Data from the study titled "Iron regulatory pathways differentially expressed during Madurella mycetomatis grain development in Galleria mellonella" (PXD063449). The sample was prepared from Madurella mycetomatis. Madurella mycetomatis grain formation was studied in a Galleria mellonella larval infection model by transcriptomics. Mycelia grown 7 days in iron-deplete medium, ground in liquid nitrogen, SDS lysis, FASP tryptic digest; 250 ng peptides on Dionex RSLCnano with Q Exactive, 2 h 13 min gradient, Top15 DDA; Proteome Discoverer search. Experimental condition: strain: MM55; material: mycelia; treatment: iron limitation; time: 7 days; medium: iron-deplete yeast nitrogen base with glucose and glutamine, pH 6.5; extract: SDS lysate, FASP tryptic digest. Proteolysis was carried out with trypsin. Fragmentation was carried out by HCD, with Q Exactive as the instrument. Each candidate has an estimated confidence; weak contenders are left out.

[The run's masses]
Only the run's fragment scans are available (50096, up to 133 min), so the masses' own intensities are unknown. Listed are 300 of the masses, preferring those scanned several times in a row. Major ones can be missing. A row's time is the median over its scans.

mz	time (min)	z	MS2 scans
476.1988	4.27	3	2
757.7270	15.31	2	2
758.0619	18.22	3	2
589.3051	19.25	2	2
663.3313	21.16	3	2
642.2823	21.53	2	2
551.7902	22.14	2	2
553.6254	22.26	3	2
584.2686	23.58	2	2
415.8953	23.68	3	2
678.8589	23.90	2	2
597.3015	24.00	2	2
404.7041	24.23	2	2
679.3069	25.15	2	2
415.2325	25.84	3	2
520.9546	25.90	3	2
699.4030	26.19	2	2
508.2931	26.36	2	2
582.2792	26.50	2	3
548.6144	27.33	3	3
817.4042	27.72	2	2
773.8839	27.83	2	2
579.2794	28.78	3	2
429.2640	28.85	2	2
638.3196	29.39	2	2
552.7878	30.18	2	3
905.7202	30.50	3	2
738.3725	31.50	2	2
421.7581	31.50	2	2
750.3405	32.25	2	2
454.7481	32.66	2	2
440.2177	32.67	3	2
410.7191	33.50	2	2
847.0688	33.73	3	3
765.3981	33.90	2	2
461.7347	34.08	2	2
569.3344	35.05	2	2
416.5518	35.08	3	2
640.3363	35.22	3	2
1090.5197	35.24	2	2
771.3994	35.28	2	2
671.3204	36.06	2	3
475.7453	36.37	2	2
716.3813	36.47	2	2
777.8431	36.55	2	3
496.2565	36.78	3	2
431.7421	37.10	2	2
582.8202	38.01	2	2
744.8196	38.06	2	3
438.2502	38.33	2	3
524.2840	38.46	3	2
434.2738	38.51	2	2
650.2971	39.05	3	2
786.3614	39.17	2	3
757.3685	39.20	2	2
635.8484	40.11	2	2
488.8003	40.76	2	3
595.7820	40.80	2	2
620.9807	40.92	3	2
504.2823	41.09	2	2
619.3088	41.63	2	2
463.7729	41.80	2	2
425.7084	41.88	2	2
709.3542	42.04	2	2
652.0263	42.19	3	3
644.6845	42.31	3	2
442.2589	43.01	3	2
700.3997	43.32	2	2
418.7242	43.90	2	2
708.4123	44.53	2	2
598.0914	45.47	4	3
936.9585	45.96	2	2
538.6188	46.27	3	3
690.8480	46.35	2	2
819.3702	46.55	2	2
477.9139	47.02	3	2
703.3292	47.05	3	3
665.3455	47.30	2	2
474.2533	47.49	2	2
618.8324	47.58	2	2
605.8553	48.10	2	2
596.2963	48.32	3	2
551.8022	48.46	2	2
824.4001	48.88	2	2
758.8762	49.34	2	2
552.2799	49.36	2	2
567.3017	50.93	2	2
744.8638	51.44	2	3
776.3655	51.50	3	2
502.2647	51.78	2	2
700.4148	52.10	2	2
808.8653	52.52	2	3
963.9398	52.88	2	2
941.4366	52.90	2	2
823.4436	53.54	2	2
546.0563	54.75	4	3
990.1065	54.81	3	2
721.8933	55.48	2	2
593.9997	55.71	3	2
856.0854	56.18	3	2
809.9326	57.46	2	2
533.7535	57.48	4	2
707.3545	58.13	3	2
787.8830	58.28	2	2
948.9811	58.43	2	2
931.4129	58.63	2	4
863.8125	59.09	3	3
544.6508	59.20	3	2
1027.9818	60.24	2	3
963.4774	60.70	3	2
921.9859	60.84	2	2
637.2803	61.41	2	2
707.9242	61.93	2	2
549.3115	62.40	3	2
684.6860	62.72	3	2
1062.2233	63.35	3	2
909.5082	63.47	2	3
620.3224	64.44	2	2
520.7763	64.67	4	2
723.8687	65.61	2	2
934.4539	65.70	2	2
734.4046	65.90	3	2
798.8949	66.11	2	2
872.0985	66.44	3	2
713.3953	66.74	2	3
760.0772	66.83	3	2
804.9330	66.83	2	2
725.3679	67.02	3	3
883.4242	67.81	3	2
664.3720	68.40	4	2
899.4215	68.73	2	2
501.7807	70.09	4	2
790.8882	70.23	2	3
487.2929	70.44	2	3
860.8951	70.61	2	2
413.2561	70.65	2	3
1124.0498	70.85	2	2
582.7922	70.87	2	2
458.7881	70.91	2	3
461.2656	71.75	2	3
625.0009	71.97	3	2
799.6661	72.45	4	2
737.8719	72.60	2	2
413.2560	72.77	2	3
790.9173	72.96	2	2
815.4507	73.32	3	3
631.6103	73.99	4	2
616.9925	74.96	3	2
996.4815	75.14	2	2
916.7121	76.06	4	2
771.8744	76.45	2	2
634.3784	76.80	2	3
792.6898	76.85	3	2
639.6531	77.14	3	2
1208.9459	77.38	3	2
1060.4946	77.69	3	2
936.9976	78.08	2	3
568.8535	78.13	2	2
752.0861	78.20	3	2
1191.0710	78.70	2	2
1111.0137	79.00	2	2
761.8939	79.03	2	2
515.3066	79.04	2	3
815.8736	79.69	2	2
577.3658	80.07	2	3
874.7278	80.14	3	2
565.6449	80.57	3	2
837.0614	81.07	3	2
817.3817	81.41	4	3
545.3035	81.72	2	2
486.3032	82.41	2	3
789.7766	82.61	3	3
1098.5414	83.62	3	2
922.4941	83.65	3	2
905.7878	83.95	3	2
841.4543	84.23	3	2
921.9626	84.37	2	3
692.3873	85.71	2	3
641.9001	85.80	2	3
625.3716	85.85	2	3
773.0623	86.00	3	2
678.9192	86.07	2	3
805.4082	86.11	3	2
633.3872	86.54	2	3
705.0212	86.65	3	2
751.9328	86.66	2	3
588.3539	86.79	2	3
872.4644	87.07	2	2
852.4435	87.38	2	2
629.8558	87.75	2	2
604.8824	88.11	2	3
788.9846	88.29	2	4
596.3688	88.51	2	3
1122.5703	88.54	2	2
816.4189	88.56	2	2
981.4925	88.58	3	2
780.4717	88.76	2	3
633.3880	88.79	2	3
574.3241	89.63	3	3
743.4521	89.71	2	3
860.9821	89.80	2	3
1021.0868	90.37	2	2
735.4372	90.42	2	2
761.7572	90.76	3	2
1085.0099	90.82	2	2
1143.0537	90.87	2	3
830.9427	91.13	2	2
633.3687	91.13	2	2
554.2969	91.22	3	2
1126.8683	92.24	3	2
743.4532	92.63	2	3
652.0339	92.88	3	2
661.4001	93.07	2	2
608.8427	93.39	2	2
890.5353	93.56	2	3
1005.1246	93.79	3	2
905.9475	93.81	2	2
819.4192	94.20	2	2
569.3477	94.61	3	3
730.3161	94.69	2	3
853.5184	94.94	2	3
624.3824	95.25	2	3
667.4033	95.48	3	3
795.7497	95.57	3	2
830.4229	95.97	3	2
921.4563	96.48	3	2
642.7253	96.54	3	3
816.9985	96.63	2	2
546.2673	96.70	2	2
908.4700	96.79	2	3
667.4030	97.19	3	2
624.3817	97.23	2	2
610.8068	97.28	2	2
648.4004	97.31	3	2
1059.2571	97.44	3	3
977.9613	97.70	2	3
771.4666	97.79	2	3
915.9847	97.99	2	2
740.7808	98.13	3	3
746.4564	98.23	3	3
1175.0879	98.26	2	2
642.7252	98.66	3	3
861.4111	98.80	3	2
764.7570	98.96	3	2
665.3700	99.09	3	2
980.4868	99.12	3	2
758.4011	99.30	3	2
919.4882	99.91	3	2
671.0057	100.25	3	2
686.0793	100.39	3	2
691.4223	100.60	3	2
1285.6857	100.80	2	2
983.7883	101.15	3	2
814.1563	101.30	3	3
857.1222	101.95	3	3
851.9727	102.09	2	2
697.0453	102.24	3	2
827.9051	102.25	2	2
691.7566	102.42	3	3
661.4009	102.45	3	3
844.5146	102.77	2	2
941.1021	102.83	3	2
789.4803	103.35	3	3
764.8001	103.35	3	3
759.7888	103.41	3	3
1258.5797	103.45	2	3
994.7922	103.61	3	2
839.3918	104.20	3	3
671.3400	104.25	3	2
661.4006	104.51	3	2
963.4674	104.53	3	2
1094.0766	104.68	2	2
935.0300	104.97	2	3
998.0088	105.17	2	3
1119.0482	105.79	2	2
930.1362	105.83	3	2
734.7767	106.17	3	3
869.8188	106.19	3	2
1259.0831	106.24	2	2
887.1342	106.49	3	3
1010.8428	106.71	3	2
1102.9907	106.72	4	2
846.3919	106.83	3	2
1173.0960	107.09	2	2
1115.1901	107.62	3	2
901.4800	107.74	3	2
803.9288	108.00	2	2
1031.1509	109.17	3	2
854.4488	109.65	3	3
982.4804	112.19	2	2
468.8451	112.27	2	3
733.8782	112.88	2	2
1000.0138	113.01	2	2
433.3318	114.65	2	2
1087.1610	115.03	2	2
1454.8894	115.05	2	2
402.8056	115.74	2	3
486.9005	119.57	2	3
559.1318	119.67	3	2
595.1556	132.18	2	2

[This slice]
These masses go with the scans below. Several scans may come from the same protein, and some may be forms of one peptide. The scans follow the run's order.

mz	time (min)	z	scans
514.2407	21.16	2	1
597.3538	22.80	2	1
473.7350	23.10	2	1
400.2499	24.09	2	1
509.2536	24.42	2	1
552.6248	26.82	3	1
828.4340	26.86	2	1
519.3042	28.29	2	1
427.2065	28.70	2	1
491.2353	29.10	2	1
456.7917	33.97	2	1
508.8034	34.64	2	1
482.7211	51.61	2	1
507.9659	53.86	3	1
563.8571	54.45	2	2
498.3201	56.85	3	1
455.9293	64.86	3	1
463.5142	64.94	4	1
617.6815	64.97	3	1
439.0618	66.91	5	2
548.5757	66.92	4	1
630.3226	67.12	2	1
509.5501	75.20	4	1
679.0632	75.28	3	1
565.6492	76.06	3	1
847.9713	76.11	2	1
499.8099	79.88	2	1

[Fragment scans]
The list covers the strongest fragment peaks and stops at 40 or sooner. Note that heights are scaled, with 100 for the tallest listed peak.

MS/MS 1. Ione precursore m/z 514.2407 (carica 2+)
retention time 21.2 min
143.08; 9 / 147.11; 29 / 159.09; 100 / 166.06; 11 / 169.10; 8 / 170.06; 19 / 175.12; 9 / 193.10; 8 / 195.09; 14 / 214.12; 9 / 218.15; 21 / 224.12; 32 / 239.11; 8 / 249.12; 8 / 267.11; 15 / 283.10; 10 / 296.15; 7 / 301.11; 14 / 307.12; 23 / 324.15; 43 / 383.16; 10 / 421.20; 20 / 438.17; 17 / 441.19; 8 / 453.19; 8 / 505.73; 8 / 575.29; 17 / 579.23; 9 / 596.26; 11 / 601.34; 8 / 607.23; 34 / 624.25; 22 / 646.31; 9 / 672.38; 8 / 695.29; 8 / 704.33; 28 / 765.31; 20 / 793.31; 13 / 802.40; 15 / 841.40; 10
Call: WHEGNWAK
Probability correct: 99%
Protein: Large ribosomal subunit protein eL14 domain-containing protein (MMYC01_209028, A0A175VSM5)
Peaks accounted for: 147.11 [y1]; 159.09 [Imm-W]; 218.15 [y2]; 239.11 [int HE-CO]; 267.11 [int HE]; 283.10 [int EGN-H2O]; 296.15 [a2]; 301.11 [int EGN]; 324.15 [b2]; 421.20 [y7^2]; 438.17 [int HEGN]; 441.19 [b7^2]; 453.19 [b3]; 505.73 [p-NH3^2]; 575.29 [y5]; 596.26 [a5]; 607.23 [b5-NH3]; 624.25 [b5]; 704.33 [y6]; 793.31 [b6-NH3]; 841.40 [y7]

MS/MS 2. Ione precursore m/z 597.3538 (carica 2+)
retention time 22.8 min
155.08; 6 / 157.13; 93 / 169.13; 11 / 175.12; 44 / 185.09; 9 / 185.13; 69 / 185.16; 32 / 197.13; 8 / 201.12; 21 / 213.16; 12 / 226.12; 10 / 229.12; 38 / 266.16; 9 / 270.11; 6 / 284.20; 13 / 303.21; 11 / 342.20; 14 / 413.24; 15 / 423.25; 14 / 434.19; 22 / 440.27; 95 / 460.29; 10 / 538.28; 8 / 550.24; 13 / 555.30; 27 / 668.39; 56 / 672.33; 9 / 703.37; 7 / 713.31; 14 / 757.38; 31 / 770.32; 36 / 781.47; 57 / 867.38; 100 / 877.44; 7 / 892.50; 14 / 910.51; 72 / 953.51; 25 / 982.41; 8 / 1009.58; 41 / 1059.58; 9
Call: AIVEIIDHKR
Probability correct: 99%
Protein: Large ribosomal subunit protein eL14 domain-containing protein (MMYC01_209028, A0A175VSM5)
Peaks accounted for: 157.13 [a2]; 175.12 [y1]; 185.13 [b2]; 185.16 [int IV-CO]; 201.12 [int VE-CO]; 213.16 [int IV]; 229.12 [int VE]; 266.16 [int HK]; 284.20 [b3]; 303.21 [y2]; 342.20 [int IVE]; 413.24 [b4]; 423.25 [y3-NH3]; 440.27 [y3]; 538.28 [y4-NH3]; 555.30 [y4]; 668.39 [y5]; 781.47 [y6]; 892.50 [y7-H2O]; 910.51 [y7]; 1009.58 [y8]

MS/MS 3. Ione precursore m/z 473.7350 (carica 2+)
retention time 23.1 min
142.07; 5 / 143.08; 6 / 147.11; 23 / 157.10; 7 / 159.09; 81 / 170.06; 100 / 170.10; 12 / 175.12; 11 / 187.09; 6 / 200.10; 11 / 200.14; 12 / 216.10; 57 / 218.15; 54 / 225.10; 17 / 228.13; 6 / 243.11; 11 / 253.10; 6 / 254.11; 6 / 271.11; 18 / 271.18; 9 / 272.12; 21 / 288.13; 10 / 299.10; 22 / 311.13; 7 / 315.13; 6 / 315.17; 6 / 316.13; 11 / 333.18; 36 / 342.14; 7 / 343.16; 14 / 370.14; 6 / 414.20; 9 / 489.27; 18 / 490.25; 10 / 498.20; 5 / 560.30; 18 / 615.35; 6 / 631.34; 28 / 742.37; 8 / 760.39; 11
Call: WEAAGVDAK
Probability correct: 99%
Protein: Large ribosomal subunit protein eL14 domain-containing protein (MMYC01_209028, A0A175VSM5)
Peaks accounted for: 143.08 [int AA]; 147.11 [y1]; 157.10 [int GV]; 159.09 [Imm-W]; 200.10 [int AAG]; 200.14 [y2-H2O]; 218.15 [y2]; 228.13 [int AGV]; 254.11 [int EAA-H2O]; 272.12 [int EAA]; 288.13 [a2]; 315.17 [y3-H2O]; 316.13 [b2]; 333.18 [y3]; 343.16 [int AGVD]; 489.27 [y5]; 560.30 [y6]; 631.34 [y7]; 760.39 [y8]

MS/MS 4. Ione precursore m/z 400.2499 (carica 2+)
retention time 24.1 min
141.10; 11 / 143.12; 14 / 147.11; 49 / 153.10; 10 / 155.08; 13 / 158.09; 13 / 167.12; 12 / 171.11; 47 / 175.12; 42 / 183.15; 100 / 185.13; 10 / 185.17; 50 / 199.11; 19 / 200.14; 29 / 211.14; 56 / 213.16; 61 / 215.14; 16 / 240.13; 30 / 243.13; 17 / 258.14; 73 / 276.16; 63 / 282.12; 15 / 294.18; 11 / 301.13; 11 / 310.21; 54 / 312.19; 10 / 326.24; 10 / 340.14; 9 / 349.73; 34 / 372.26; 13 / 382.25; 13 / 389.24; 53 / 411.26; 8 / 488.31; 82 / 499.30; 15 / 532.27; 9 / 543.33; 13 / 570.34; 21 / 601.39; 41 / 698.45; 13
Call: TPIVIEK
Probability correct: 99%
Protein: Large ribosomal subunit protein eL14 domain-containing protein (MMYC01_209028, A0A175VSM5)
Peaks accounted for: 147.11 [y1]; 171.11 [a2]; 183.15 [int PI-CO]; 185.17 [int IV-CO]; 199.11 [b2]; 211.14 [int PI]; 213.16 [int IV]; 215.14 [int IE-CO]; 243.13 [int IE]; 258.14 [y2-H2O]; 276.16 [y2]; 294.18 [b3-H2O]; 310.21 [int PIV]; 312.19 [b3]; 326.24 [int IVI]; 349.73 [y6^2]; 389.24 [y3]; 411.26 [b4]; 488.31 [y4]; 601.39 [y5]; 698.45 [y6]

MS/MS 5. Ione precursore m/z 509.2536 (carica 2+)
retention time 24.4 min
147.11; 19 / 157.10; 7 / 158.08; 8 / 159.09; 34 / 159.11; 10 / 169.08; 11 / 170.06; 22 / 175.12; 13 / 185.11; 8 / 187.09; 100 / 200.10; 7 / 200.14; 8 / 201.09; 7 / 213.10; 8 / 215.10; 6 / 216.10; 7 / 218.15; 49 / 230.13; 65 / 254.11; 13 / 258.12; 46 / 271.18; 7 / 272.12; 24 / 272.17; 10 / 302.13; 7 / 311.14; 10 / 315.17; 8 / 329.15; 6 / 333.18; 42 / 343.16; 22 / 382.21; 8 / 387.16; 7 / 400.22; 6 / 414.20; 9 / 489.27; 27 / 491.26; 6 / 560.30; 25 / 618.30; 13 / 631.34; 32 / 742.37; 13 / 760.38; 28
Compared with scan 3, this peptide measures about 71.04 Da heavier. Recurring here: that scan's y1, y2, y3, y5, y6, y7 and y8. Shifted by that mass: scan 3's b2 to 387.16 (b3 here).
Call: AWEAAGVDAK
Probability correct: 99%
Protein: Large ribosomal subunit protein eL14 domain-containing protein (MMYC01_209028, A0A175VSM5)
Peaks accounted for: 147.11 [y1]; 157.10 [int GV]; 159.09 [Imm-W]; 200.10 [int AAG]; 200.14 [y2-H2O]; 201.09 [int EA]; 215.10 [int VD]; 218.15 [y2]; 230.13 [a2]; 254.11 [int EAA-H2O]; 258.12 [b2]; 272.12 [int EAA]; 315.17 [y3-H2O]; 329.15 [int EAAG]; 333.18 [y3]; 343.16 [int AGVD]; 387.16 [b3]; 489.27 [y5]; 560.30 [y6]; 631.34 [y7]; 742.37 [y8-H2O]; 760.38 [y8]

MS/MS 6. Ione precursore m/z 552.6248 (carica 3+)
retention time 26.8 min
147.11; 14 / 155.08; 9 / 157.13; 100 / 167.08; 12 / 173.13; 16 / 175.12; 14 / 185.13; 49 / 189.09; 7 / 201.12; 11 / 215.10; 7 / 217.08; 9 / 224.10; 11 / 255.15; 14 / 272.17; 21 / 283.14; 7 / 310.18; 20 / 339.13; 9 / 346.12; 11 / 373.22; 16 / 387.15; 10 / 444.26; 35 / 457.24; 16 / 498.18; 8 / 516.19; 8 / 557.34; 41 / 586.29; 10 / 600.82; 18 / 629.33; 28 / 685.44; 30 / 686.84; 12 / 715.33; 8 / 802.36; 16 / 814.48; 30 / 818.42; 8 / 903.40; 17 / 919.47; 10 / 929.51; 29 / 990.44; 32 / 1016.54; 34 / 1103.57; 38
Call: ALVDGPSSDEKLATPR
Probability correct: 99%
Protein: Large ribosomal subunit protein eL14 domain-containing protein (MMYC01_209028, A0A175VSM5)
Peaks accounted for: 155.08 [int GP]; 157.13 [a2]; 175.12 [y1]; 185.13 [b2]; 215.10 [int VD]; 255.15 [y2-NH3]; 272.17 [y2]; 373.22 [y3]; 387.15 [int PSSD]; 444.26 [y4]; 516.19 [int PSSDE]; 557.34 [y5]; 600.82 [y11^2]; 629.33 [y12^2]; 685.44 [y6]; 686.84 [y13^2]; 814.48 [y7]; 929.51 [y8]; 1016.54 [y9]; 1103.57 [y10]

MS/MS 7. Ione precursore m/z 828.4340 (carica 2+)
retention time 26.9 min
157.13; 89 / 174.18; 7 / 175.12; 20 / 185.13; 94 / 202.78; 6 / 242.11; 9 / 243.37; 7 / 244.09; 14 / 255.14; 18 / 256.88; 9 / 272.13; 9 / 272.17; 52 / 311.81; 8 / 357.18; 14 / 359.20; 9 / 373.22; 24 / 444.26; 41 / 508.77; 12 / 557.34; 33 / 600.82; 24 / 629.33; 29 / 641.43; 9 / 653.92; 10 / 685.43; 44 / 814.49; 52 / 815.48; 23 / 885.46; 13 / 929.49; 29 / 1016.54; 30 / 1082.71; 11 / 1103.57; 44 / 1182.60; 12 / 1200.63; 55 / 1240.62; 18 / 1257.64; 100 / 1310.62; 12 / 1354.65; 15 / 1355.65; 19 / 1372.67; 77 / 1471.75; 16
Same neutral mass as scan 6, at another charge and at about the same time. Shared peaks include that scan's y5, y6, y7, y8, y9, y10, y11^2 and y12^2.
Call: ALVDGPSSDEKLATPR
Probability correct: 99%
Protein: Large ribosomal subunit protein eL14 domain-containing protein (MMYC01_209028, A0A175VSM5)
Peaks accounted for: 157.13 [a2]; 175.12 [y1]; 185.13 [b2]; 242.11 [int GPS]; 255.14 [y2-NH3]; 272.13 [int VDG]; 272.17 [y2]; 373.22 [y3]; 444.26 [y4]; 508.77 [y9^2]; 557.34 [y5]; 600.82 [y11^2]; 629.33 [y12^2]; 685.43 [y6]; 814.49 [y7]; 929.49 [y8]; 1016.54 [y9]; 1103.57 [y10]; 1182.60 [y11-H2O]; 1200.63 [y11]; 1240.62 [y12-NH3]; 1257.64 [y12]; 1354.65 [y13-H2O]; 1355.65 [y13-NH3]; 1372.67 [y13]; 1471.75 [y14]

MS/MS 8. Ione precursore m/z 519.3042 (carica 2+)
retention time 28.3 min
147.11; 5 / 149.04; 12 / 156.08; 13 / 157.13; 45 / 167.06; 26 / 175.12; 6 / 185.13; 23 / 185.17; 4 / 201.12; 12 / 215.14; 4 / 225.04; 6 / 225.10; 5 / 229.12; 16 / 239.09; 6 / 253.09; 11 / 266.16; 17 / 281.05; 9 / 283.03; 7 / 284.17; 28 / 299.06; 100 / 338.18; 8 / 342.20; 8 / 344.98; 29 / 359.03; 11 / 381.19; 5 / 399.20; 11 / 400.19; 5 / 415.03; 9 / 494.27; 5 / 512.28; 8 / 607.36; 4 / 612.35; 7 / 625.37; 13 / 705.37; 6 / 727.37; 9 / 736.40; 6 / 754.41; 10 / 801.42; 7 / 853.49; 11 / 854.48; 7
Against scan 2, this peptide measures about 156.10 Da lighter. Recurring here: that scan's b2. Shifted by that mass: that scan's y2 to 147.11 (y1 here), y3 to 284.17 (y2 here), y4 to 399.20 (y3 here), y5 to 512.28 (y4 here), y6 to 625.37 (y5 here).
Call: AIVEIIDHK
Probability correct: 99%
Protein: Large ribosomal subunit protein eL14 domain-containing protein (MMYC01_209028, A0A175VSM5)
Peaks accounted for: 147.11 [y1]; 157.13 [a2]; 185.13 [b2]; 266.16 [y2-H2O]; 284.17 [y2]; 342.20 [int IVE]; 381.19 [y3-H2O]; 399.20 [y3]; 494.27 [y4-H2O]; 512.28 [y4]; 607.36 [y5-H2O]; 625.37 [y5]; 736.40 [y6-H2O]; 754.41 [y6]

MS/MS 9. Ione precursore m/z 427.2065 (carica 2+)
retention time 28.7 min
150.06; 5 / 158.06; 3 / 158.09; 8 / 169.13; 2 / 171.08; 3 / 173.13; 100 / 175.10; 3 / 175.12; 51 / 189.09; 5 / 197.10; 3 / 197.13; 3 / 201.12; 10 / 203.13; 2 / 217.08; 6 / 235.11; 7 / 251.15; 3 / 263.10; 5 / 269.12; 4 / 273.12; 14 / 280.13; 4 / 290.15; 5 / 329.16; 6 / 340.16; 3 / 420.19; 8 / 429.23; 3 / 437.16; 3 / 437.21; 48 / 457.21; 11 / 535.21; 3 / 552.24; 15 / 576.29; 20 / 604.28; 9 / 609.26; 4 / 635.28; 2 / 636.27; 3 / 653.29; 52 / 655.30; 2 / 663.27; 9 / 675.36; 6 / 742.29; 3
Call: SLTDFDR
Probability correct: 99%
Protein: Large ribosomal subunit protein eL14 domain-containing protein (MMYC01_209028, A0A175VSM5)
Peaks accounted for: 158.09 [y1-NH3]; 173.13 [a2]; 175.12 [y1]; 189.09 [int TD-CO]; 201.12 [b2]; 217.08 [int TD]; 235.11 [int DF-CO]; 263.10 [int DF]; 273.12 [y2-NH3]; 290.15 [y2]; 420.19 [y3-NH3]; 437.21 [y3]; 535.21 [y4-NH3]; 552.24 [y4]; 635.28 [y5-H2O]; 653.29 [y5]

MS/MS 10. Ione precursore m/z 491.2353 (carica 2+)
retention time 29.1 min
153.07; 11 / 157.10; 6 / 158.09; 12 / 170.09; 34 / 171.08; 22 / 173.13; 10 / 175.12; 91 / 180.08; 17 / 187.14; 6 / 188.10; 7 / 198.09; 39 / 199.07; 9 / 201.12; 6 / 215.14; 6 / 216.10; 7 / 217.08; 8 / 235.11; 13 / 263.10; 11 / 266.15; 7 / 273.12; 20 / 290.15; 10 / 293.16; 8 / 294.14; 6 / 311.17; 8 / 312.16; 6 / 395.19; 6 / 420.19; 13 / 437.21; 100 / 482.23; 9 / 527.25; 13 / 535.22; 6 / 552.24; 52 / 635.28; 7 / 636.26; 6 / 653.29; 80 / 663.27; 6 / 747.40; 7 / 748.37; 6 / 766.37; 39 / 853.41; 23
Compared with scan 9, the neutral mass is about 128.06 Da heavier. The peaks in common include scan 9's y1, y2, y3, y4 and y5.
Call: QSLTDFDR
Probability correct: 99%
Protein: Large ribosomal subunit protein eL14 domain-containing protein (MMYC01_209028, A0A175VSM5)
Peaks accounted for: 158.09 [y1-NH3]; 173.13 [int SL-CO]; 175.12 [y1]; 187.14 [int LT-CO]; 188.10 [a2]; 198.09 [b2-H2O]; 199.07 [b2-NH3]; 201.12 [int SL]; 215.14 [int LT]; 216.10 [b2]; 217.08 [int TD]; 235.11 [int DF-CO]; 263.10 [int DF]; 273.12 [y2-NH3]; 290.15 [y2]; 311.17 [b3-H2O]; 312.16 [b3-NH3]; 420.19 [y3-NH3]; 437.21 [y3]; 482.23 [p-H2O^2]; 527.25 [b5-H2O]; 535.22 [y4-NH3]; 552.24 [y4]; 635.28 [y5-H2O]; 636.26 [y5-NH3]; 653.29 [y5]; 766.37 [y6]; 853.41 [y7]

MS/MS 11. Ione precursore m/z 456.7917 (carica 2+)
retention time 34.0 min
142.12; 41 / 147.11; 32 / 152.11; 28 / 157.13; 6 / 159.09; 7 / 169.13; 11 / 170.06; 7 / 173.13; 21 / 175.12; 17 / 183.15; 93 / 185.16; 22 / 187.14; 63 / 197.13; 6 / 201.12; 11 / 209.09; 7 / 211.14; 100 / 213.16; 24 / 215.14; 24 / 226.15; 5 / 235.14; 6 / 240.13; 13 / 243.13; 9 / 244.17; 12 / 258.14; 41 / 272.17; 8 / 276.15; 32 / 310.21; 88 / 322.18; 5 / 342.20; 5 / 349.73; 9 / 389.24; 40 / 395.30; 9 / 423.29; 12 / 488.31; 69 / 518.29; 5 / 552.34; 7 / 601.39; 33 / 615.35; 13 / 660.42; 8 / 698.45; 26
Relative to scan 4, this peptide measures about 113.08 Da heavier. The peaks in common include that scan's y1, y2, y3, y4, y5, y6 and y6^2.
Call: LTPIVIEK
Probability correct: 99%
Protein: Large ribosomal subunit protein eL14 domain-containing protein (MMYC01_209028, A0A175VSM5)
Peaks accounted for: 147.11 [y1]; 187.14 [a2]; 197.13 [b2-H2O]; 215.14 [b2]; 258.14 [y2-H2O]; 276.15 [y2]; 310.21 [int PIV]; 342.20 [int VIE]; 349.73 [y6^2]; 389.24 [y3]; 423.29 [int PIVI]; 488.31 [y4]; 552.34 [int PIVIE]; 601.39 [y5]; 698.45 [y6]

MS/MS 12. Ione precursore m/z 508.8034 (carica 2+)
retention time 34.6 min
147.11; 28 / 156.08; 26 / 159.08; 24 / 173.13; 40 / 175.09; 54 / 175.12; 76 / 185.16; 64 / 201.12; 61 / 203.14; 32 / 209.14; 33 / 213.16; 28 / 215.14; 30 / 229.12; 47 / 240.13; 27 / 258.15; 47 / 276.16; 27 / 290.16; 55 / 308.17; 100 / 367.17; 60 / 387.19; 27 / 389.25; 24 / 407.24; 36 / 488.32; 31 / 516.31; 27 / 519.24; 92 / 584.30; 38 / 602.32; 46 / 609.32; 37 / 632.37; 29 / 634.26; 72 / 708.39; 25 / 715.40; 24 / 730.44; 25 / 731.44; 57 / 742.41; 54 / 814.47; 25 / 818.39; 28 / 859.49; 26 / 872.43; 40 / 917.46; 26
Call: VLKLESGSLA
Probability correct: 30%
Protein: Large ribosomal subunit protein eL14 domain-containing protein (MMYC01_209028, A0A175VSM5), if the peptide is right
Peaks accounted for: 185.16 [a2]; 203.14 [y2]; 213.16 [b2]; 814.47 [b8]

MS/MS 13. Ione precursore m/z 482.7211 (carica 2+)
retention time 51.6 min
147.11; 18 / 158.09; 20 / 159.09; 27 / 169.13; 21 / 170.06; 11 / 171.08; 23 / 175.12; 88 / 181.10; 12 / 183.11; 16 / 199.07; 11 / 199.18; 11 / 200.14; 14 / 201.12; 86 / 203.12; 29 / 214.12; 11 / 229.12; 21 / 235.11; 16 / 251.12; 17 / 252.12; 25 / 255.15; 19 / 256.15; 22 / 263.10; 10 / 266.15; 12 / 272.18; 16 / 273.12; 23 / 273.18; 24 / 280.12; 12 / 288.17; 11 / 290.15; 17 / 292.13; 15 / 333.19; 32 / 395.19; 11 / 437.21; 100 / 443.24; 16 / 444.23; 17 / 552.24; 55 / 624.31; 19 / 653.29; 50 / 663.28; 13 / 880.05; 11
Against scan 10, the neutral mass is about 17.03 Da lighter. Recurring here: that scan's y1, y2, y3, y4 and y5. Shifted by that mass: scan 10's b2 to 199.07.
Call: (pyro)-QSLTDFDR
Probability correct: 99%
Protein: Large ribosomal subunit protein eL14 domain-containing protein (MMYC01_209028, A0A175VSM5)
Peaks accounted for: 158.09 [y1-NH3]; 171.08 [a2]; 175.12 [y1]; 183.11 [int SL-H2O]; 199.07 [b2]; 201.12 [int SL]; 235.11 [int DF-CO]; 263.10 [int DF]; 273.12 [y2-NH3]; 290.15 [y2]; 395.19 [b4-H2O]; 437.21 [y3]; 552.24 [y4]; 653.29 [y5]

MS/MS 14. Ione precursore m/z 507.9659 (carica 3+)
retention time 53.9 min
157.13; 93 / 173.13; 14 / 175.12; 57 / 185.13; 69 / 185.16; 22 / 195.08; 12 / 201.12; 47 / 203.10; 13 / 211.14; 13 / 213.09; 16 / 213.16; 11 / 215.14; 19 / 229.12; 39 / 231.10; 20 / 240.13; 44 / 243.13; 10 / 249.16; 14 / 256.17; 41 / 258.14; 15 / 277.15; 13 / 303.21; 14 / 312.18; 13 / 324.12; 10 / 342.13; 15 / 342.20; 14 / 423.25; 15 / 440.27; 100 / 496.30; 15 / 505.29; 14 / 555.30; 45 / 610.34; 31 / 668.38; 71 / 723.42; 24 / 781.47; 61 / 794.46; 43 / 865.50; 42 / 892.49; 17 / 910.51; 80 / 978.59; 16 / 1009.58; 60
Compared with scan 2, the neutral mass is about 328.18 Da heavier. Recurring here: scan 2's y1, y2, y3, y4, y5, y6, y7 and y8.
Call: GSLAAIVEIIDHKR
Probability correct: 90%
Protein: Large ribosomal subunit protein eL14 domain-containing protein (MMYC01_209028, A0A175VSM5)
Peaks accounted for: 157.13 [int LA-CO]; 173.13 [int SL-CO]; 175.12 [y1]; 185.13 [int LA]; 185.16 [int IV-CO]; 201.12 [int SL]; 213.16 [int IV]; 215.14 [int EI-CO]; 229.12 [int VE]; 240.13 [b3-H2O]; 243.13 [int EI]; 256.17 [int LAA]; 258.14 [b3]; 303.21 [y2]; 342.20 [int IVE]; 423.25 [y3-NH3]; 440.27 [y3]; 505.29 [y8^2]; 555.30 [y4]; 610.34 [b12^2]; 668.38 [y5]; 781.47 [y6]; 892.49 [y7-H2O]; 910.51 [y7]; 1009.58 [y8]

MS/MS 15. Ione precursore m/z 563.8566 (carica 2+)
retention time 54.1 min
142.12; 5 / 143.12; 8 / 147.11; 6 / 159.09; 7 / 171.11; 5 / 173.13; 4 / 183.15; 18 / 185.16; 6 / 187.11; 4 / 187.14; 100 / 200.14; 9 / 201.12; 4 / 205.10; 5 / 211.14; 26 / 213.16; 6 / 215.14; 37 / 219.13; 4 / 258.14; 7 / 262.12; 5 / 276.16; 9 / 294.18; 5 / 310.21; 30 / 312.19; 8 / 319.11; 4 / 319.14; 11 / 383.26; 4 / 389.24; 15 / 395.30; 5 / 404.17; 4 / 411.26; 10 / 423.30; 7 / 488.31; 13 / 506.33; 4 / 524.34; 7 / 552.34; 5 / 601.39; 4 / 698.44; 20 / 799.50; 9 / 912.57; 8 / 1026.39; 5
Relative to scan 11, this peptide measures about 214.13 Da heavier. The peaks in common include scan 11's y1, y2, y3, y4, y5 and y6.
Call: TLLTPIVIEK
Probability correct: 99%
Protein: Large ribosomal subunit protein eL14 domain-containing protein (MMYC01_209028, A0A175VSM5)
Peaks accounted for: 147.11 [y1]; 183.15 [int PI-CO]; 185.16 [int IV-CO]; 187.14 [a2]; 211.14 [int PI]; 213.16 [int IV]; 215.14 [b2]; 258.14 [y2-H2O]; 276.16 [y2]; 294.18 [int LTP-H2O]; 310.21 [b3-H2O]; 312.19 [int LTP]; 389.24 [y3]; 411.26 [b4-H2O]; 423.30 [int PIVI]; 488.31 [y4]; 552.34 [int PIVIE]; 601.39 [y5]; 698.44 [y6]; 799.50 [y7]; 912.57 [y8]

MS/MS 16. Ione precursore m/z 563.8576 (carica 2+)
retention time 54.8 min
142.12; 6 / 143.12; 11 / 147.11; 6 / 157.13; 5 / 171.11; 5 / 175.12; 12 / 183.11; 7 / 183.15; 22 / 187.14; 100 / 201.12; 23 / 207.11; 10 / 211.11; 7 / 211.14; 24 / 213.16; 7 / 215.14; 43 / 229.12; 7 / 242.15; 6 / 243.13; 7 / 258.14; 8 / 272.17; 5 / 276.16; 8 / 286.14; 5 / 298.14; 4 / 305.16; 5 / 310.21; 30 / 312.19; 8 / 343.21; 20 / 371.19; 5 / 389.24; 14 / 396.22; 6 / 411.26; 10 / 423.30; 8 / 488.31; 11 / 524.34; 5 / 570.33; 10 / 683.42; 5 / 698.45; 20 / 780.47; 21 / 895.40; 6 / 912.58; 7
The same precursor as scan 15. The peaks in common include that scan's b2, y1, y2, y3, y4, y6 and y8.
Call: TLLTPIVIEK
Probability correct: 99%
Protein: Large ribosomal subunit protein eL14 domain-containing protein (MMYC01_209028, A0A175VSM5)
Peaks accounted for: 147.11 [y1]; 183.15 [int PI-CO]; 187.14 [a2]; 211.14 [int PI]; 213.16 [int IV]; 215.14 [b2]; 243.13 [int IE]; 258.14 [y2-H2O]; 276.16 [y2]; 310.21 [b3-H2O]; 312.19 [int LTP]; 389.24 [y3]; 411.26 [b4-H2O]; 423.30 [int PIVI]; 488.31 [y4]; 698.45 [y6]; 912.58 [y8]

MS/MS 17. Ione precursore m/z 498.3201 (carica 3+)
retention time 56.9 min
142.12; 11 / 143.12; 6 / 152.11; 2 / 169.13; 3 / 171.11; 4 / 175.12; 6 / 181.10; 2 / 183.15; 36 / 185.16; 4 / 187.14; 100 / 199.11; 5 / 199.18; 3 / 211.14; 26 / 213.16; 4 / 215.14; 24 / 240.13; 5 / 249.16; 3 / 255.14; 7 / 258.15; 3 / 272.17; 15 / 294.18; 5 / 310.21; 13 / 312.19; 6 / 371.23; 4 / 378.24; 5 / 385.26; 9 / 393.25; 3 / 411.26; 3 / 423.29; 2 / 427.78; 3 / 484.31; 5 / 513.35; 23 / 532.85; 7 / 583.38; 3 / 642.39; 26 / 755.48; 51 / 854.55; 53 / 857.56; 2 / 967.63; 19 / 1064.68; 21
Against scan 16, the neutral mass is about 366.24 Da heavier. Recurring here: scan 16's b2. Shifted by that mass: that scan's y1 to 513.35 (y4 here), y2 to 642.39 (y5 here), y3 to 755.48 (y6 here), y4 to 854.55 (y7 here), y6 to 1064.68 (y9 here).
Call: TLLTPIVIEKLPR
Probability correct: 99%
Protein: Large ribosomal subunit protein eL14 domain-containing protein (MMYC01_209028, A0A175VSM5)
Peaks accounted for: 171.11 [int TP-CO]; 175.12 [y1]; 181.10 [int TP-H2O]; 183.15 [int PI-CO]; 185.16 [int IV-CO]; 187.14 [a2]; 199.11 [int TP]; 211.14 [int PI]; 213.16 [int IV]; 215.14 [b2]; 240.13 [int EK-H2O]; 255.14 [y2-NH3]; 258.15 [int EK]; 272.17 [y2]; 294.18 [int LTP-H2O]; 310.21 [b3-H2O]; 312.19 [int LTP]; 371.23 [int IEK]; 378.24 [y6^2]; 385.26 [y3]; 411.26 [b4-H2O]; 423.29 [int PIVI]; 427.78 [y7^2]; 484.31 [y8^2]; 513.35 [y4]; 532.85 [y9^2]; 642.39 [y5]; 755.48 [y6]; 854.55 [y7]; 967.63 [y8]; 1064.68 [y9]

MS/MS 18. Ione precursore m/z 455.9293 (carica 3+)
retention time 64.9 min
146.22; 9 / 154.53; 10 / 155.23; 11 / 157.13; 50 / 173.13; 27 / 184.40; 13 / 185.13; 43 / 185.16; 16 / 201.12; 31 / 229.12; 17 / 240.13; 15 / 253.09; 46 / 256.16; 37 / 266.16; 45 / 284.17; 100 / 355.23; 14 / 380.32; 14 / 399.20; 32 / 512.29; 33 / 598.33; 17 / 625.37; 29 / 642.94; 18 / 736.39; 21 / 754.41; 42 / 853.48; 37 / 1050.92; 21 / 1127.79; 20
Relative to scan 14, this peptide measures about 156.11 Da lighter. Moved by the same mass: scan 14's y4 to 399.20 (y3 here), y5 to 512.29 (y4 here), y7 to 754.41 (y6 here), y8 to 853.48 (y7 here).
Call: GSLAAIVEIIDHK
Probability correct: 99%
Protein: Large ribosomal subunit protein eL14 domain-containing protein (MMYC01_209028, A0A175VSM5)
Peaks accounted for: 157.13 [int LA-CO]; 173.13 [int SL-CO]; 185.13 [int LA]; 201.12 [int SL]; 229.12 [int VE]; 240.13 [b3-H2O]; 253.09 [int DH]; 256.16 [int LAA]; 266.16 [y2-H2O]; 284.17 [y2]; 355.23 [int AAIV]; 399.20 [y3]; 512.29 [y4]; 736.39 [y6-H2O]; 754.41 [y6]; 853.48 [y7]

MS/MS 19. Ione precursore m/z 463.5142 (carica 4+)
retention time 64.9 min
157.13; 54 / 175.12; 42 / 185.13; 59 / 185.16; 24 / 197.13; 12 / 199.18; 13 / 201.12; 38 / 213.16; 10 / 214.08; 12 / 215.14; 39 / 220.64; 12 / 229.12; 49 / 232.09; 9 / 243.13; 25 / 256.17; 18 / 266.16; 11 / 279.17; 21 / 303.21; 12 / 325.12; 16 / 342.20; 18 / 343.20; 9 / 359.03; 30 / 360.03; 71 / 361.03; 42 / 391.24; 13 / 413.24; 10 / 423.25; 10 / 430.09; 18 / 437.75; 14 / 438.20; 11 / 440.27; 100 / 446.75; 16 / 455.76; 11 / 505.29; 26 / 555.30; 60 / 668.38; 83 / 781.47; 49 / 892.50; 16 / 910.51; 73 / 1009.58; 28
Against scan 14, the neutral mass is about 329.15 Da heavier. The peaks in common include scan 14's y2, y3, y4, y5, y6, y7, y8 and y8^2.
Call: LESGSLAAIVEIIDHKR
Probability correct: 99%
Protein: Large ribosomal subunit protein eL14 domain-containing protein (MMYC01_209028, A0A175VSM5)
Peaks accounted for: 157.13 [int LA-CO]; 175.12 [y1]; 185.13 [int LA]; 185.16 [int IV-CO]; 201.12 [int SL]; 213.16 [int IV]; 214.08 [int SGS-H2O]; 215.14 [a2]; 220.64 [y3^2]; 229.12 [int VE]; 232.09 [int SGS]; 243.13 [b2]; 256.17 [int LAA]; 266.16 [int HK]; 303.21 [y2]; 342.20 [int IVE]; 391.24 [y6^2]; 413.24 [int AIVE]; 423.25 [y3-NH3]; 440.27 [y3]; 446.75 [y7-H2O^2]; 455.76 [y7^2]; 505.29 [y8^2]; 555.30 [y4]; 668.38 [y5]; 781.47 [y6]; 892.50 [y7-H2O]; 910.51 [y7]; 1009.58 [y8]

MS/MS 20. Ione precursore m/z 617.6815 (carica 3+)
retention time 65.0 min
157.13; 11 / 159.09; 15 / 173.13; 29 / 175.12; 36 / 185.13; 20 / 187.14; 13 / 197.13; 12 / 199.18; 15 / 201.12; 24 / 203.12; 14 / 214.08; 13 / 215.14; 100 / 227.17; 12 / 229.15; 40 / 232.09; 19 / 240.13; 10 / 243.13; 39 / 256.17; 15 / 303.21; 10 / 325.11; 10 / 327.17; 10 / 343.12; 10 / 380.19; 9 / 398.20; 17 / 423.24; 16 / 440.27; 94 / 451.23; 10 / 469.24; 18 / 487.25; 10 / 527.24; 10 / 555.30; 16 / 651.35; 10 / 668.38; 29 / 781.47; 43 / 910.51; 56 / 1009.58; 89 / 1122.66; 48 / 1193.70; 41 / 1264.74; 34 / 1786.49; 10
Same neutral mass as scan 19, at another charge and at about the same time. Recurring here: scan 19's y1, y2, y3, y4, y5, y6, y7 and y8.
Call: LESGSLAAIVEIIDHKR
Probability correct: 99%
Protein: Large ribosomal subunit protein eL14 domain-containing protein (MMYC01_209028, A0A175VSM5)
Peaks accounted for: 157.13 [int LA-CO]; 173.13 [int SL-CO]; 175.12 [y1]; 185.13 [int LA]; 199.18 [int II-CO]; 201.12 [int SL]; 214.08 [int SGS-H2O]; 215.14 [a2]; 227.17 [int II]; 232.09 [int SGS]; 243.13 [b2]; 256.17 [int LAA]; 303.21 [y2]; 423.24 [y3-NH3]; 440.27 [y3]; 555.30 [y4]; 651.35 [y5-NH3]; 668.38 [y5]; 781.47 [y6]; 910.51 [y7]; 1009.58 [y8]; 1122.66 [y9]; 1193.70 [y10]; 1264.74 [y11]

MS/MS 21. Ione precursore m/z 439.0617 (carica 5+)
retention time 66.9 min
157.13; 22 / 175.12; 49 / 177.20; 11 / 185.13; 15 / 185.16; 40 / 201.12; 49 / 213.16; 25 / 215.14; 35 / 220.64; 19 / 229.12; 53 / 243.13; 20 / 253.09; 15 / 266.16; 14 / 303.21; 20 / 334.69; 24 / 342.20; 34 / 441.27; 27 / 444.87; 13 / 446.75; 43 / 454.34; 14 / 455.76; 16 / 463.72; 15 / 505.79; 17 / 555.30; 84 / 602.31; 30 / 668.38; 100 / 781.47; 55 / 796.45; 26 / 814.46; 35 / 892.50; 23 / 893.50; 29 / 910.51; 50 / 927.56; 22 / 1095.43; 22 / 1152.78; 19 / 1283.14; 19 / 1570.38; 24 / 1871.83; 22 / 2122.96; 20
Compared with scan 19, the neutral mass is about 340.24 Da heavier. Recurring here: scan 19's y1, y2, y3^2, y4, y5, y6, y7 and y7^2.
Call: VLKLESGSLAAIVEIIDHKR
Probability correct: 99%
Protein: Large ribosomal subunit protein eL14 domain-containing protein (MMYC01_209028, A0A175VSM5)
Peaks accounted for: 157.13 [int LA-CO]; 175.12 [y1]; 185.13 [int LA]; 185.16 [a2]; 201.12 [int SL]; 213.16 [b2]; 215.14 [int LE-CO]; 220.64 [y3^2]; 229.12 [int VE]; 243.13 [int LE]; 253.09 [int DH]; 266.16 [int HK]; 303.21 [y2]; 334.69 [y5^2]; 342.20 [int IVE]; 446.75 [y7-H2O^2]; 454.34 [b4]; 455.76 [y7^2]; 555.30 [y4]; 668.38 [y5]; 781.47 [y6]; 796.45 [b8-H2O]; 814.46 [b8]; 892.50 [y7-H2O]; 893.50 [y7-NH3]; 910.51 [y7]; 927.56 [b9]

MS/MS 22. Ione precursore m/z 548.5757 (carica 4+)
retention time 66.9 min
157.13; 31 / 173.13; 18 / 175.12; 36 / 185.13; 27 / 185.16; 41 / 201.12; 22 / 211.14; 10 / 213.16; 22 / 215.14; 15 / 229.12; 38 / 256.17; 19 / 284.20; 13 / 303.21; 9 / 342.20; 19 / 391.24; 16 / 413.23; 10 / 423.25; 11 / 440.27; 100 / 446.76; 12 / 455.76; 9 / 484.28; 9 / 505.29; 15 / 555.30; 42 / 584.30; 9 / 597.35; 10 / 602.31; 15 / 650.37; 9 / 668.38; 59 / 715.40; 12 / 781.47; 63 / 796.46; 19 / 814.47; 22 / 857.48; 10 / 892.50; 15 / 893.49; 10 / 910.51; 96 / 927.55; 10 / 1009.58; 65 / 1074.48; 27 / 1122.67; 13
Same neutral mass as scan 21, in a different charge state and at about the same time. Shared peaks include that scan's b9, y1, y2, y4, y5, y6, y7 and y7^2.
Call: VLKLESGSLAAIVEIIDHKR
Probability correct: 99%
Protein: Large ribosomal subunit protein eL14 domain-containing protein (MMYC01_209028, A0A175VSM5)
Peaks accounted for: 157.13 [int LA-CO]; 173.13 [int SL-CO]; 175.12 [y1]; 185.13 [int LA]; 185.16 [a2]; 201.12 [int SL]; 213.16 [b2]; 229.12 [int VE]; 256.17 [int LAA]; 284.20 [int AIV]; 303.21 [y2]; 342.20 [int IVE]; 391.24 [y6^2]; 423.25 [y3-NH3]; 440.27 [y3]; 446.76 [y7-H2O^2]; 455.76 [y7^2]; 505.29 [y8^2]; 555.30 [y4]; 597.35 [y10^2]; 650.37 [y5-H2O]; 668.38 [y5]; 781.47 [y6]; 796.46 [b8-H2O]; 814.47 [b8]; 892.50 [y7-H2O]; 893.49 [y7-NH3]; 910.51 [y7]; 927.55 [b9]; 1009.58 [y8]; 1122.67 [y9]

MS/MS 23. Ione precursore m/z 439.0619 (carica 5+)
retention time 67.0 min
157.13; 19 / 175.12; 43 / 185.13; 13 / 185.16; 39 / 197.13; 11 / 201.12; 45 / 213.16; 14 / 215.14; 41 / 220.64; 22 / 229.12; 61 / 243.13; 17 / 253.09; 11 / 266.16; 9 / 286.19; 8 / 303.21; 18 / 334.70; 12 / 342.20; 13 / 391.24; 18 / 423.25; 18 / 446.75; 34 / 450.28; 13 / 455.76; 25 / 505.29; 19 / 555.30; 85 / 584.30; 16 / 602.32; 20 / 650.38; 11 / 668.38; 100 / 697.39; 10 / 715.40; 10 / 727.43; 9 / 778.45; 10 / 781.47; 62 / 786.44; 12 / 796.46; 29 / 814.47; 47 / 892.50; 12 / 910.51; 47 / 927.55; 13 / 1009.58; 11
The same neutral mass as scan 22, at another charge and at about the same time. Shared peaks include that scan's y4, y5, y6, y6^2, y7, y7^2, y8 and y8^2.
Call: VLKLESGSLAAIVEIIDHKR
Probability correct: 99%
Protein: Large ribosomal subunit protein eL14 domain-containing protein (MMYC01_209028, A0A175VSM5)
Peaks accounted for: 157.13 [int LA-CO]; 175.12 [y1]; 185.13 [int LA]; 185.16 [a2]; 201.12 [int SL]; 213.16 [b2]; 215.14 [int LE-CO]; 220.64 [y3^2]; 229.12 [int VE]; 243.13 [int LE]; 253.09 [int DH]; 266.16 [int HK]; 286.19 [y2-NH3]; 303.21 [y2]; 334.70 [y5^2]; 342.20 [int IVE]; 391.24 [y6^2]; 423.25 [y3-NH3]; 446.75 [y7-H2O^2]; 455.76 [y7^2]; 505.29 [y8^2]; 555.30 [y4]; 650.38 [y5-H2O]; 668.38 [y5]; 727.43 [b7]; 781.47 [y6]; 796.46 [b8-H2O]; 814.47 [b8]; 892.50 [y7-H2O]; 910.51 [y7]; 927.55 [b9]; 1009.58 [y8]

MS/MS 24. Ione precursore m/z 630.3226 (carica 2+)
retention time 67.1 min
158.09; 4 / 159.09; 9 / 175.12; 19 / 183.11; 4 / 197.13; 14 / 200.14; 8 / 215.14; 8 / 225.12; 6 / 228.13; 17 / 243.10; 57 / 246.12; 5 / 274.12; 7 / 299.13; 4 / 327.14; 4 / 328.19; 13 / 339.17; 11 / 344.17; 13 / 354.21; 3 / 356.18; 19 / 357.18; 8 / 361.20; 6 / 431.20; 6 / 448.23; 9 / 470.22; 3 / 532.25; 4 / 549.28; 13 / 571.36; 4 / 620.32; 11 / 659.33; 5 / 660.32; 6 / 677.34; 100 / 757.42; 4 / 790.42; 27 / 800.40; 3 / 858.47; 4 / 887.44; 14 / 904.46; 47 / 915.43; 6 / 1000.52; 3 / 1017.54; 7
Call: (ac)-AEINIGATSWR
Probability correct: 99%
Protein: Large ribosomal subunit protein eL14 domain-containing protein (MMYC01_209028, A0A175VSM5)
Peaks accounted for: 158.09 [y1-NH3]; 159.09 [Imm-W]; 175.12 [y1]; 200.14 [int IN-CO]; 228.13 [int IN]; 243.10 [b2]; 246.12 [int SW-CO]; 274.12 [int SW]; 328.19 [a3]; 339.17 [y6^2]; 344.17 [y2-NH3]; 356.18 [b3]; 361.20 [y2]; 431.20 [y3-NH3]; 448.23 [y3]; 470.22 [b4]; 532.25 [y4-NH3]; 549.28 [y4]; 620.32 [y5]; 659.33 [y6-H2O]; 660.32 [y6-NH3]; 677.34 [y6]; 790.42 [y7]; 887.44 [y8-NH3]; 904.46 [y8]; 1000.52 [y9-NH3]; 1017.54 [y9]

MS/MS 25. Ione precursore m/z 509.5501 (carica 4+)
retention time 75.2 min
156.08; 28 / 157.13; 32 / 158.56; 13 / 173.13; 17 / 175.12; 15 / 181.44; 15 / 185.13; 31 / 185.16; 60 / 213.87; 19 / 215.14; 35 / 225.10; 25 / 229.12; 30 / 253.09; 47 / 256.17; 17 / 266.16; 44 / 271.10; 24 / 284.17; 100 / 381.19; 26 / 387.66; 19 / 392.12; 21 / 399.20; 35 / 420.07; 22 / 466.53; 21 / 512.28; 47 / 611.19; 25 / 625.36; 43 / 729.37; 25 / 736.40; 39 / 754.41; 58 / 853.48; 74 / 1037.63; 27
Against scan 21, this peptide measures about 156.10 Da lighter. Moved by the same mass: scan 21's y4 to 399.20 (y3 here), y5 to 512.28 (y4 here), y6 to 625.36 (y5 here), y7 to 754.41 (y6 here).
Call: VLKLESGSLAAIVEIIDHK
Probability correct: 90%
Protein: Large ribosomal subunit protein eL14 domain-containing protein (MMYC01_209028, A0A175VSM5)
Peaks accounted for: 157.13 [int LA-CO]; 185.13 [int LA]; 185.16 [a2]; 225.10 [int DH-CO]; 229.12 [int VE]; 253.09 [int DH]; 256.17 [int LAA]; 266.16 [y2-H2O]; 284.17 [y2]; 381.19 [y3-H2O]; 399.20 [y3]; 512.28 [y4]; 625.36 [y5]; 736.40 [y6-H2O]; 754.41 [y6]; 853.48 [y7]

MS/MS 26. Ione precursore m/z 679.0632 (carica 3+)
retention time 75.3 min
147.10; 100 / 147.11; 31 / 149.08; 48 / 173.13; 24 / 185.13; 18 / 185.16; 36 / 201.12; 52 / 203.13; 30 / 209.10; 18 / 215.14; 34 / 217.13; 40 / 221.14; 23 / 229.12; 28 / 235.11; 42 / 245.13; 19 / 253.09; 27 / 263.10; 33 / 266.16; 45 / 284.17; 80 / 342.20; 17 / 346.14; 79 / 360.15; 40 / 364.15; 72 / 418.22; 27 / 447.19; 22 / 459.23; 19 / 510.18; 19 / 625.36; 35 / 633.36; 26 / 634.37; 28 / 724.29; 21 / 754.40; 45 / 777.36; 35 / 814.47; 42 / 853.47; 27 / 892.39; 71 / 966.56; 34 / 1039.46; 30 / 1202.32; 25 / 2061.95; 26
The same neutral mass as scan 25, in a different charge state and at about the same time. Recurring here: scan 25's y2, y5, y6 and y7.
Call: VLKLESGSLAAIVEIIDHK
Probability correct: 90%
Protein: Large ribosomal subunit protein eL14 domain-containing protein (MMYC01_209028, A0A175VSM5)
Peaks accounted for: 147.11 [y1]; 185.16 [a2]; 266.16 [y2-H2O]; 284.17 [y2]; 342.20 [int IVE]; 625.36 [y5]; 754.40 [y6]; 853.47 [y7]; 966.56 [y8]

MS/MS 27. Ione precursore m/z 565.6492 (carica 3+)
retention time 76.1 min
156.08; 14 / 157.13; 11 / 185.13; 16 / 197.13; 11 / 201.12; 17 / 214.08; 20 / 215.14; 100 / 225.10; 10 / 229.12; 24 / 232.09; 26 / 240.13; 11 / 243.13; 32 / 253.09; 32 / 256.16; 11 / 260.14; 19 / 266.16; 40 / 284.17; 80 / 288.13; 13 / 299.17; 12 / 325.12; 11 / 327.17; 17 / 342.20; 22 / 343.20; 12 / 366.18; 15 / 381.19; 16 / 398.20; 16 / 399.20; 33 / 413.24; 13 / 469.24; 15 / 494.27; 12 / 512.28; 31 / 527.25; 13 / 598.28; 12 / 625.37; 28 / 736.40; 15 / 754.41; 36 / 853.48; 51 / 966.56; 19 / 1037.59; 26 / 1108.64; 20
Against scan 20, this peptide measures about 156.10 Da lighter. The peaks in common include that scan's b2. Shifted by that mass: that scan's y3 to 284.17 (y2 here), y4 to 399.20 (y3 here), y5 to 512.28 (y4 here), y6 to 625.37 (y5 here), y7 to 754.41 (y6 here).
Call: LESGSLAAIVEIIDHK
Probability correct: 99%
Protein: Large ribosomal subunit protein eL14 domain-containing protein (MMYC01_209028, A0A175VSM5)
Peaks accounted for: 157.13 [int LA-CO]; 185.13 [int LA]; 201.12 [int SL]; 214.08 [int SGS-H2O]; 215.14 [a2]; 225.10 [int DH-CO]; 229.12 [int VE]; 232.09 [int SGS]; 243.13 [b2]; 253.09 [int DH]; 256.16 [int LAA]; 266.16 [y2-H2O]; 284.17 [y2]; 342.20 [int IVE]; 343.20 [int SLAA]; 366.18 [int IDH]; 381.19 [y3-H2O]; 399.20 [y3]; 413.24 [int AIVE]; 494.27 [y4-H2O]; 512.28 [y4]; 625.37 [y5]; 736.40 [y6-H2O]; 754.41 [y6]; 853.48 [y7]; 966.56 [y8]; 1037.59 [y9]; 1108.64 [y10]

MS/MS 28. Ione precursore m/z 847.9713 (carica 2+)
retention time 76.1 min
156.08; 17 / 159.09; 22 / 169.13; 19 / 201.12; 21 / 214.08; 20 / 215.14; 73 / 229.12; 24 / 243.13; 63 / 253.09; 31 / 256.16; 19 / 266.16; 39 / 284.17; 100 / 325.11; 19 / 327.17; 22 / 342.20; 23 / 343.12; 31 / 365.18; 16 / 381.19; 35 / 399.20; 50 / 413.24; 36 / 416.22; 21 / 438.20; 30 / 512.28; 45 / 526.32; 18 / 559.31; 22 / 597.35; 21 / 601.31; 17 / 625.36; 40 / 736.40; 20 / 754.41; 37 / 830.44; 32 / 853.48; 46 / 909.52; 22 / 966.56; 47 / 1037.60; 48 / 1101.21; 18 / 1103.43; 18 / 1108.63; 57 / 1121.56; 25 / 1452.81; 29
Same neutral mass as scan 27, at another charge and at about the same time. Shared peaks include that scan's y3, y4, y5, y6, y7, y8, y9 and y10.
Call: LESGSLAAIVEIIDHK
Probability correct: 99%
Protein: Large ribosomal subunit protein eL14 domain-containing protein (MMYC01_209028, A0A175VSM5)
Peaks accounted for: 201.12 [int SL]; 215.14 [a2]; 229.12 [int VE]; 243.13 [b2]; 253.09 [int DH]; 256.16 [int LAA]; 266.16 [y2-H2O]; 284.17 [y2]; 342.20 [int IVE]; 381.19 [y3-H2O]; 399.20 [y3]; 413.24 [int AIVE]; 512.28 [y4]; 625.36 [y5]; 736.40 [y6-H2O]; 754.41 [y6]; 853.48 [y7]; 966.56 [y8]; 1037.60 [y9]; 1108.63 [y10]; 1452.81 [y14]

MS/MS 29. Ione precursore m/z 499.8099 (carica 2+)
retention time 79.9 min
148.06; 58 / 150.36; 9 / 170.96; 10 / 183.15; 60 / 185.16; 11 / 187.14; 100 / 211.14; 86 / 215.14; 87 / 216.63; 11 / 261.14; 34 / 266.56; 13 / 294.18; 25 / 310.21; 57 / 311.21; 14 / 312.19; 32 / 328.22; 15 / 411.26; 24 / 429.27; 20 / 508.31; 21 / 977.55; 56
Relative to scan 15, this peptide measures about 128.09 Da lighter. The peaks in common include that scan's b2. Shifted by that mass: scan 15's y2 to 148.06 (y1 here), y3 to 261.14 (y2 here).
Call: TLLTPIVIE
Probability correct: 99%
Protein: Large ribosomal subunit protein eL14 domain-containing protein (MMYC01_209028, A0A175VSM5)
Peaks accounted for: 148.06 [y1]; 183.15 [int PI-CO]; 187.14 [a2]; 211.14 [int PI]; 215.14 [b2]; 261.14 [y2]; 294.18 [int LTP-H2O]; 310.21 [b3-H2O]; 312.19 [int LTP]; 328.22 [b3]; 411.26 [b4-H2O]; 429.27 [b4]; 508.31 [b5-H2O]

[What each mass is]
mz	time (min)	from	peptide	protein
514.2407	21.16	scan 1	WHEGNWAK	Large ribosomal subunit protein eL14 domain-containing protein (A0A175VSM5)
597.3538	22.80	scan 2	AIVEIIDHKR	Large ribosomal subunit protein eL14 domain-containing protein (A0A175VSM5)
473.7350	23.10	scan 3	WEAAGVDAK	Large ribosomal subunit protein eL14 domain-containing protein (A0A175VSM5)
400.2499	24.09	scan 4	TPIVIEK	Large ribosomal subunit protein eL14 domain-containing protein (A0A175VSM5)
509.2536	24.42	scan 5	AWEAAGVDAK	Large ribosomal subunit protein eL14 domain-containing protein (A0A175VSM5)
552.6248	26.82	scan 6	ALVDGPSSDEKLATPR	Large ribosomal subunit protein eL14 domain-containing protein (A0A175VSM5)
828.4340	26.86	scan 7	ALVDGPSSDEKLATPR	Large ribosomal subunit protein eL14 domain-containing protein (A0A175VSM5)
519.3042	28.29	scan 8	AIVEIIDHK	Large ribosomal subunit protein eL14 domain-containing protein (A0A175VSM5)
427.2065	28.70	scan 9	SLTDFDR	Large ribosomal subunit protein eL14 domain-containing protein (A0A175VSM5)
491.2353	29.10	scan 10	QSLTDFDR	Large ribosomal subunit protein eL14 domain-containing protein (A0A175VSM5)
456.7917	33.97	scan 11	LTPIVIEK	Large ribosomal subunit protein eL14 domain-containing protein (A0A175VSM5)
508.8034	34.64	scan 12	VLKLESGSLA (only a guess)	Large ribosomal subunit protein eL14 domain-containing protein (A0A175VSM5), if the peptide is right
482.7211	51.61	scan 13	(pyro)-QSLTDFDR	Large ribosomal subunit protein eL14 domain-containing protein (A0A175VSM5)
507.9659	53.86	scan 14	GSLAAIVEIIDHKR	Large ribosomal subunit protein eL14 domain-containing protein (A0A175VSM5)
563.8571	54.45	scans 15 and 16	TLLTPIVIEK	Large ribosomal subunit protein eL14 domain-containing protein (A0A175VSM5)
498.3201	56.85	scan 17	TLLTPIVIEKLPR	Large ribosomal subunit protein eL14 domain-containing protein (A0A175VSM5)
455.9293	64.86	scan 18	GSLAAIVEIIDHK	Large ribosomal subunit protein eL14 domain-containing protein (A0A175VSM5)
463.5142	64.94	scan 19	LESGSLAAIVEIIDHKR	Large ribosomal subunit protein eL14 domain-containing protein (A0A175VSM5)
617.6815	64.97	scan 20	LESGSLAAIVEIIDHKR	Large ribosomal subunit protein eL14 domain-containing protein (A0A175VSM5)
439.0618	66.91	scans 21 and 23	VLKLESGSLAAIVEIIDHKR	Large ribosomal subunit protein eL14 domain-containing protein (A0A175VSM5)
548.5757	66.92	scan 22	VLKLESGSLAAIVEIIDHKR	Large ribosomal subunit protein eL14 domain-containing protein (A0A175VSM5)
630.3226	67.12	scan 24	(ac)-AEINIGATSWR	Large ribosomal subunit protein eL14 domain-containing protein (A0A175VSM5)
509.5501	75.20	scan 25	VLKLESGSLAAIVEIIDHK	Large ribosomal subunit protein eL14 domain-containing protein (A0A175VSM5)
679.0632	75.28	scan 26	VLKLESGSLAAIVEIIDHK	Large ribosomal subunit protein eL14 domain-containing protein (A0A175VSM5)
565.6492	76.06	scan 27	LESGSLAAIVEIIDHK	Large ribosomal subunit protein eL14 domain-containing protein (A0A175VSM5)
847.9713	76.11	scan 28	LESGSLAAIVEIIDHK	Large ribosomal subunit protein eL14 domain-containing protein (A0A175VSM5)
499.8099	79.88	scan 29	TLLTPIVIE	Large ribosomal subunit protein eL14 domain-containing protein (A0A175VSM5)

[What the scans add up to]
- Scans 1, 2, 3, 4, 5, 6, 7, 8, 9, 10, 11, 13, 14, 15, 16, 17, 18, 19, 20, 21, 22, 23, 24, 25, 26, 27, 28 and 29: 20 peptides of Large ribosomal subunit protein eL14 domain-containing protein (MMYC01_209028, A0A175VSM5). These scans cover residues 2-12, 19-54, 62-74, 84-101 and 110-117 of its 142 residues. Scan 12 may belong here too.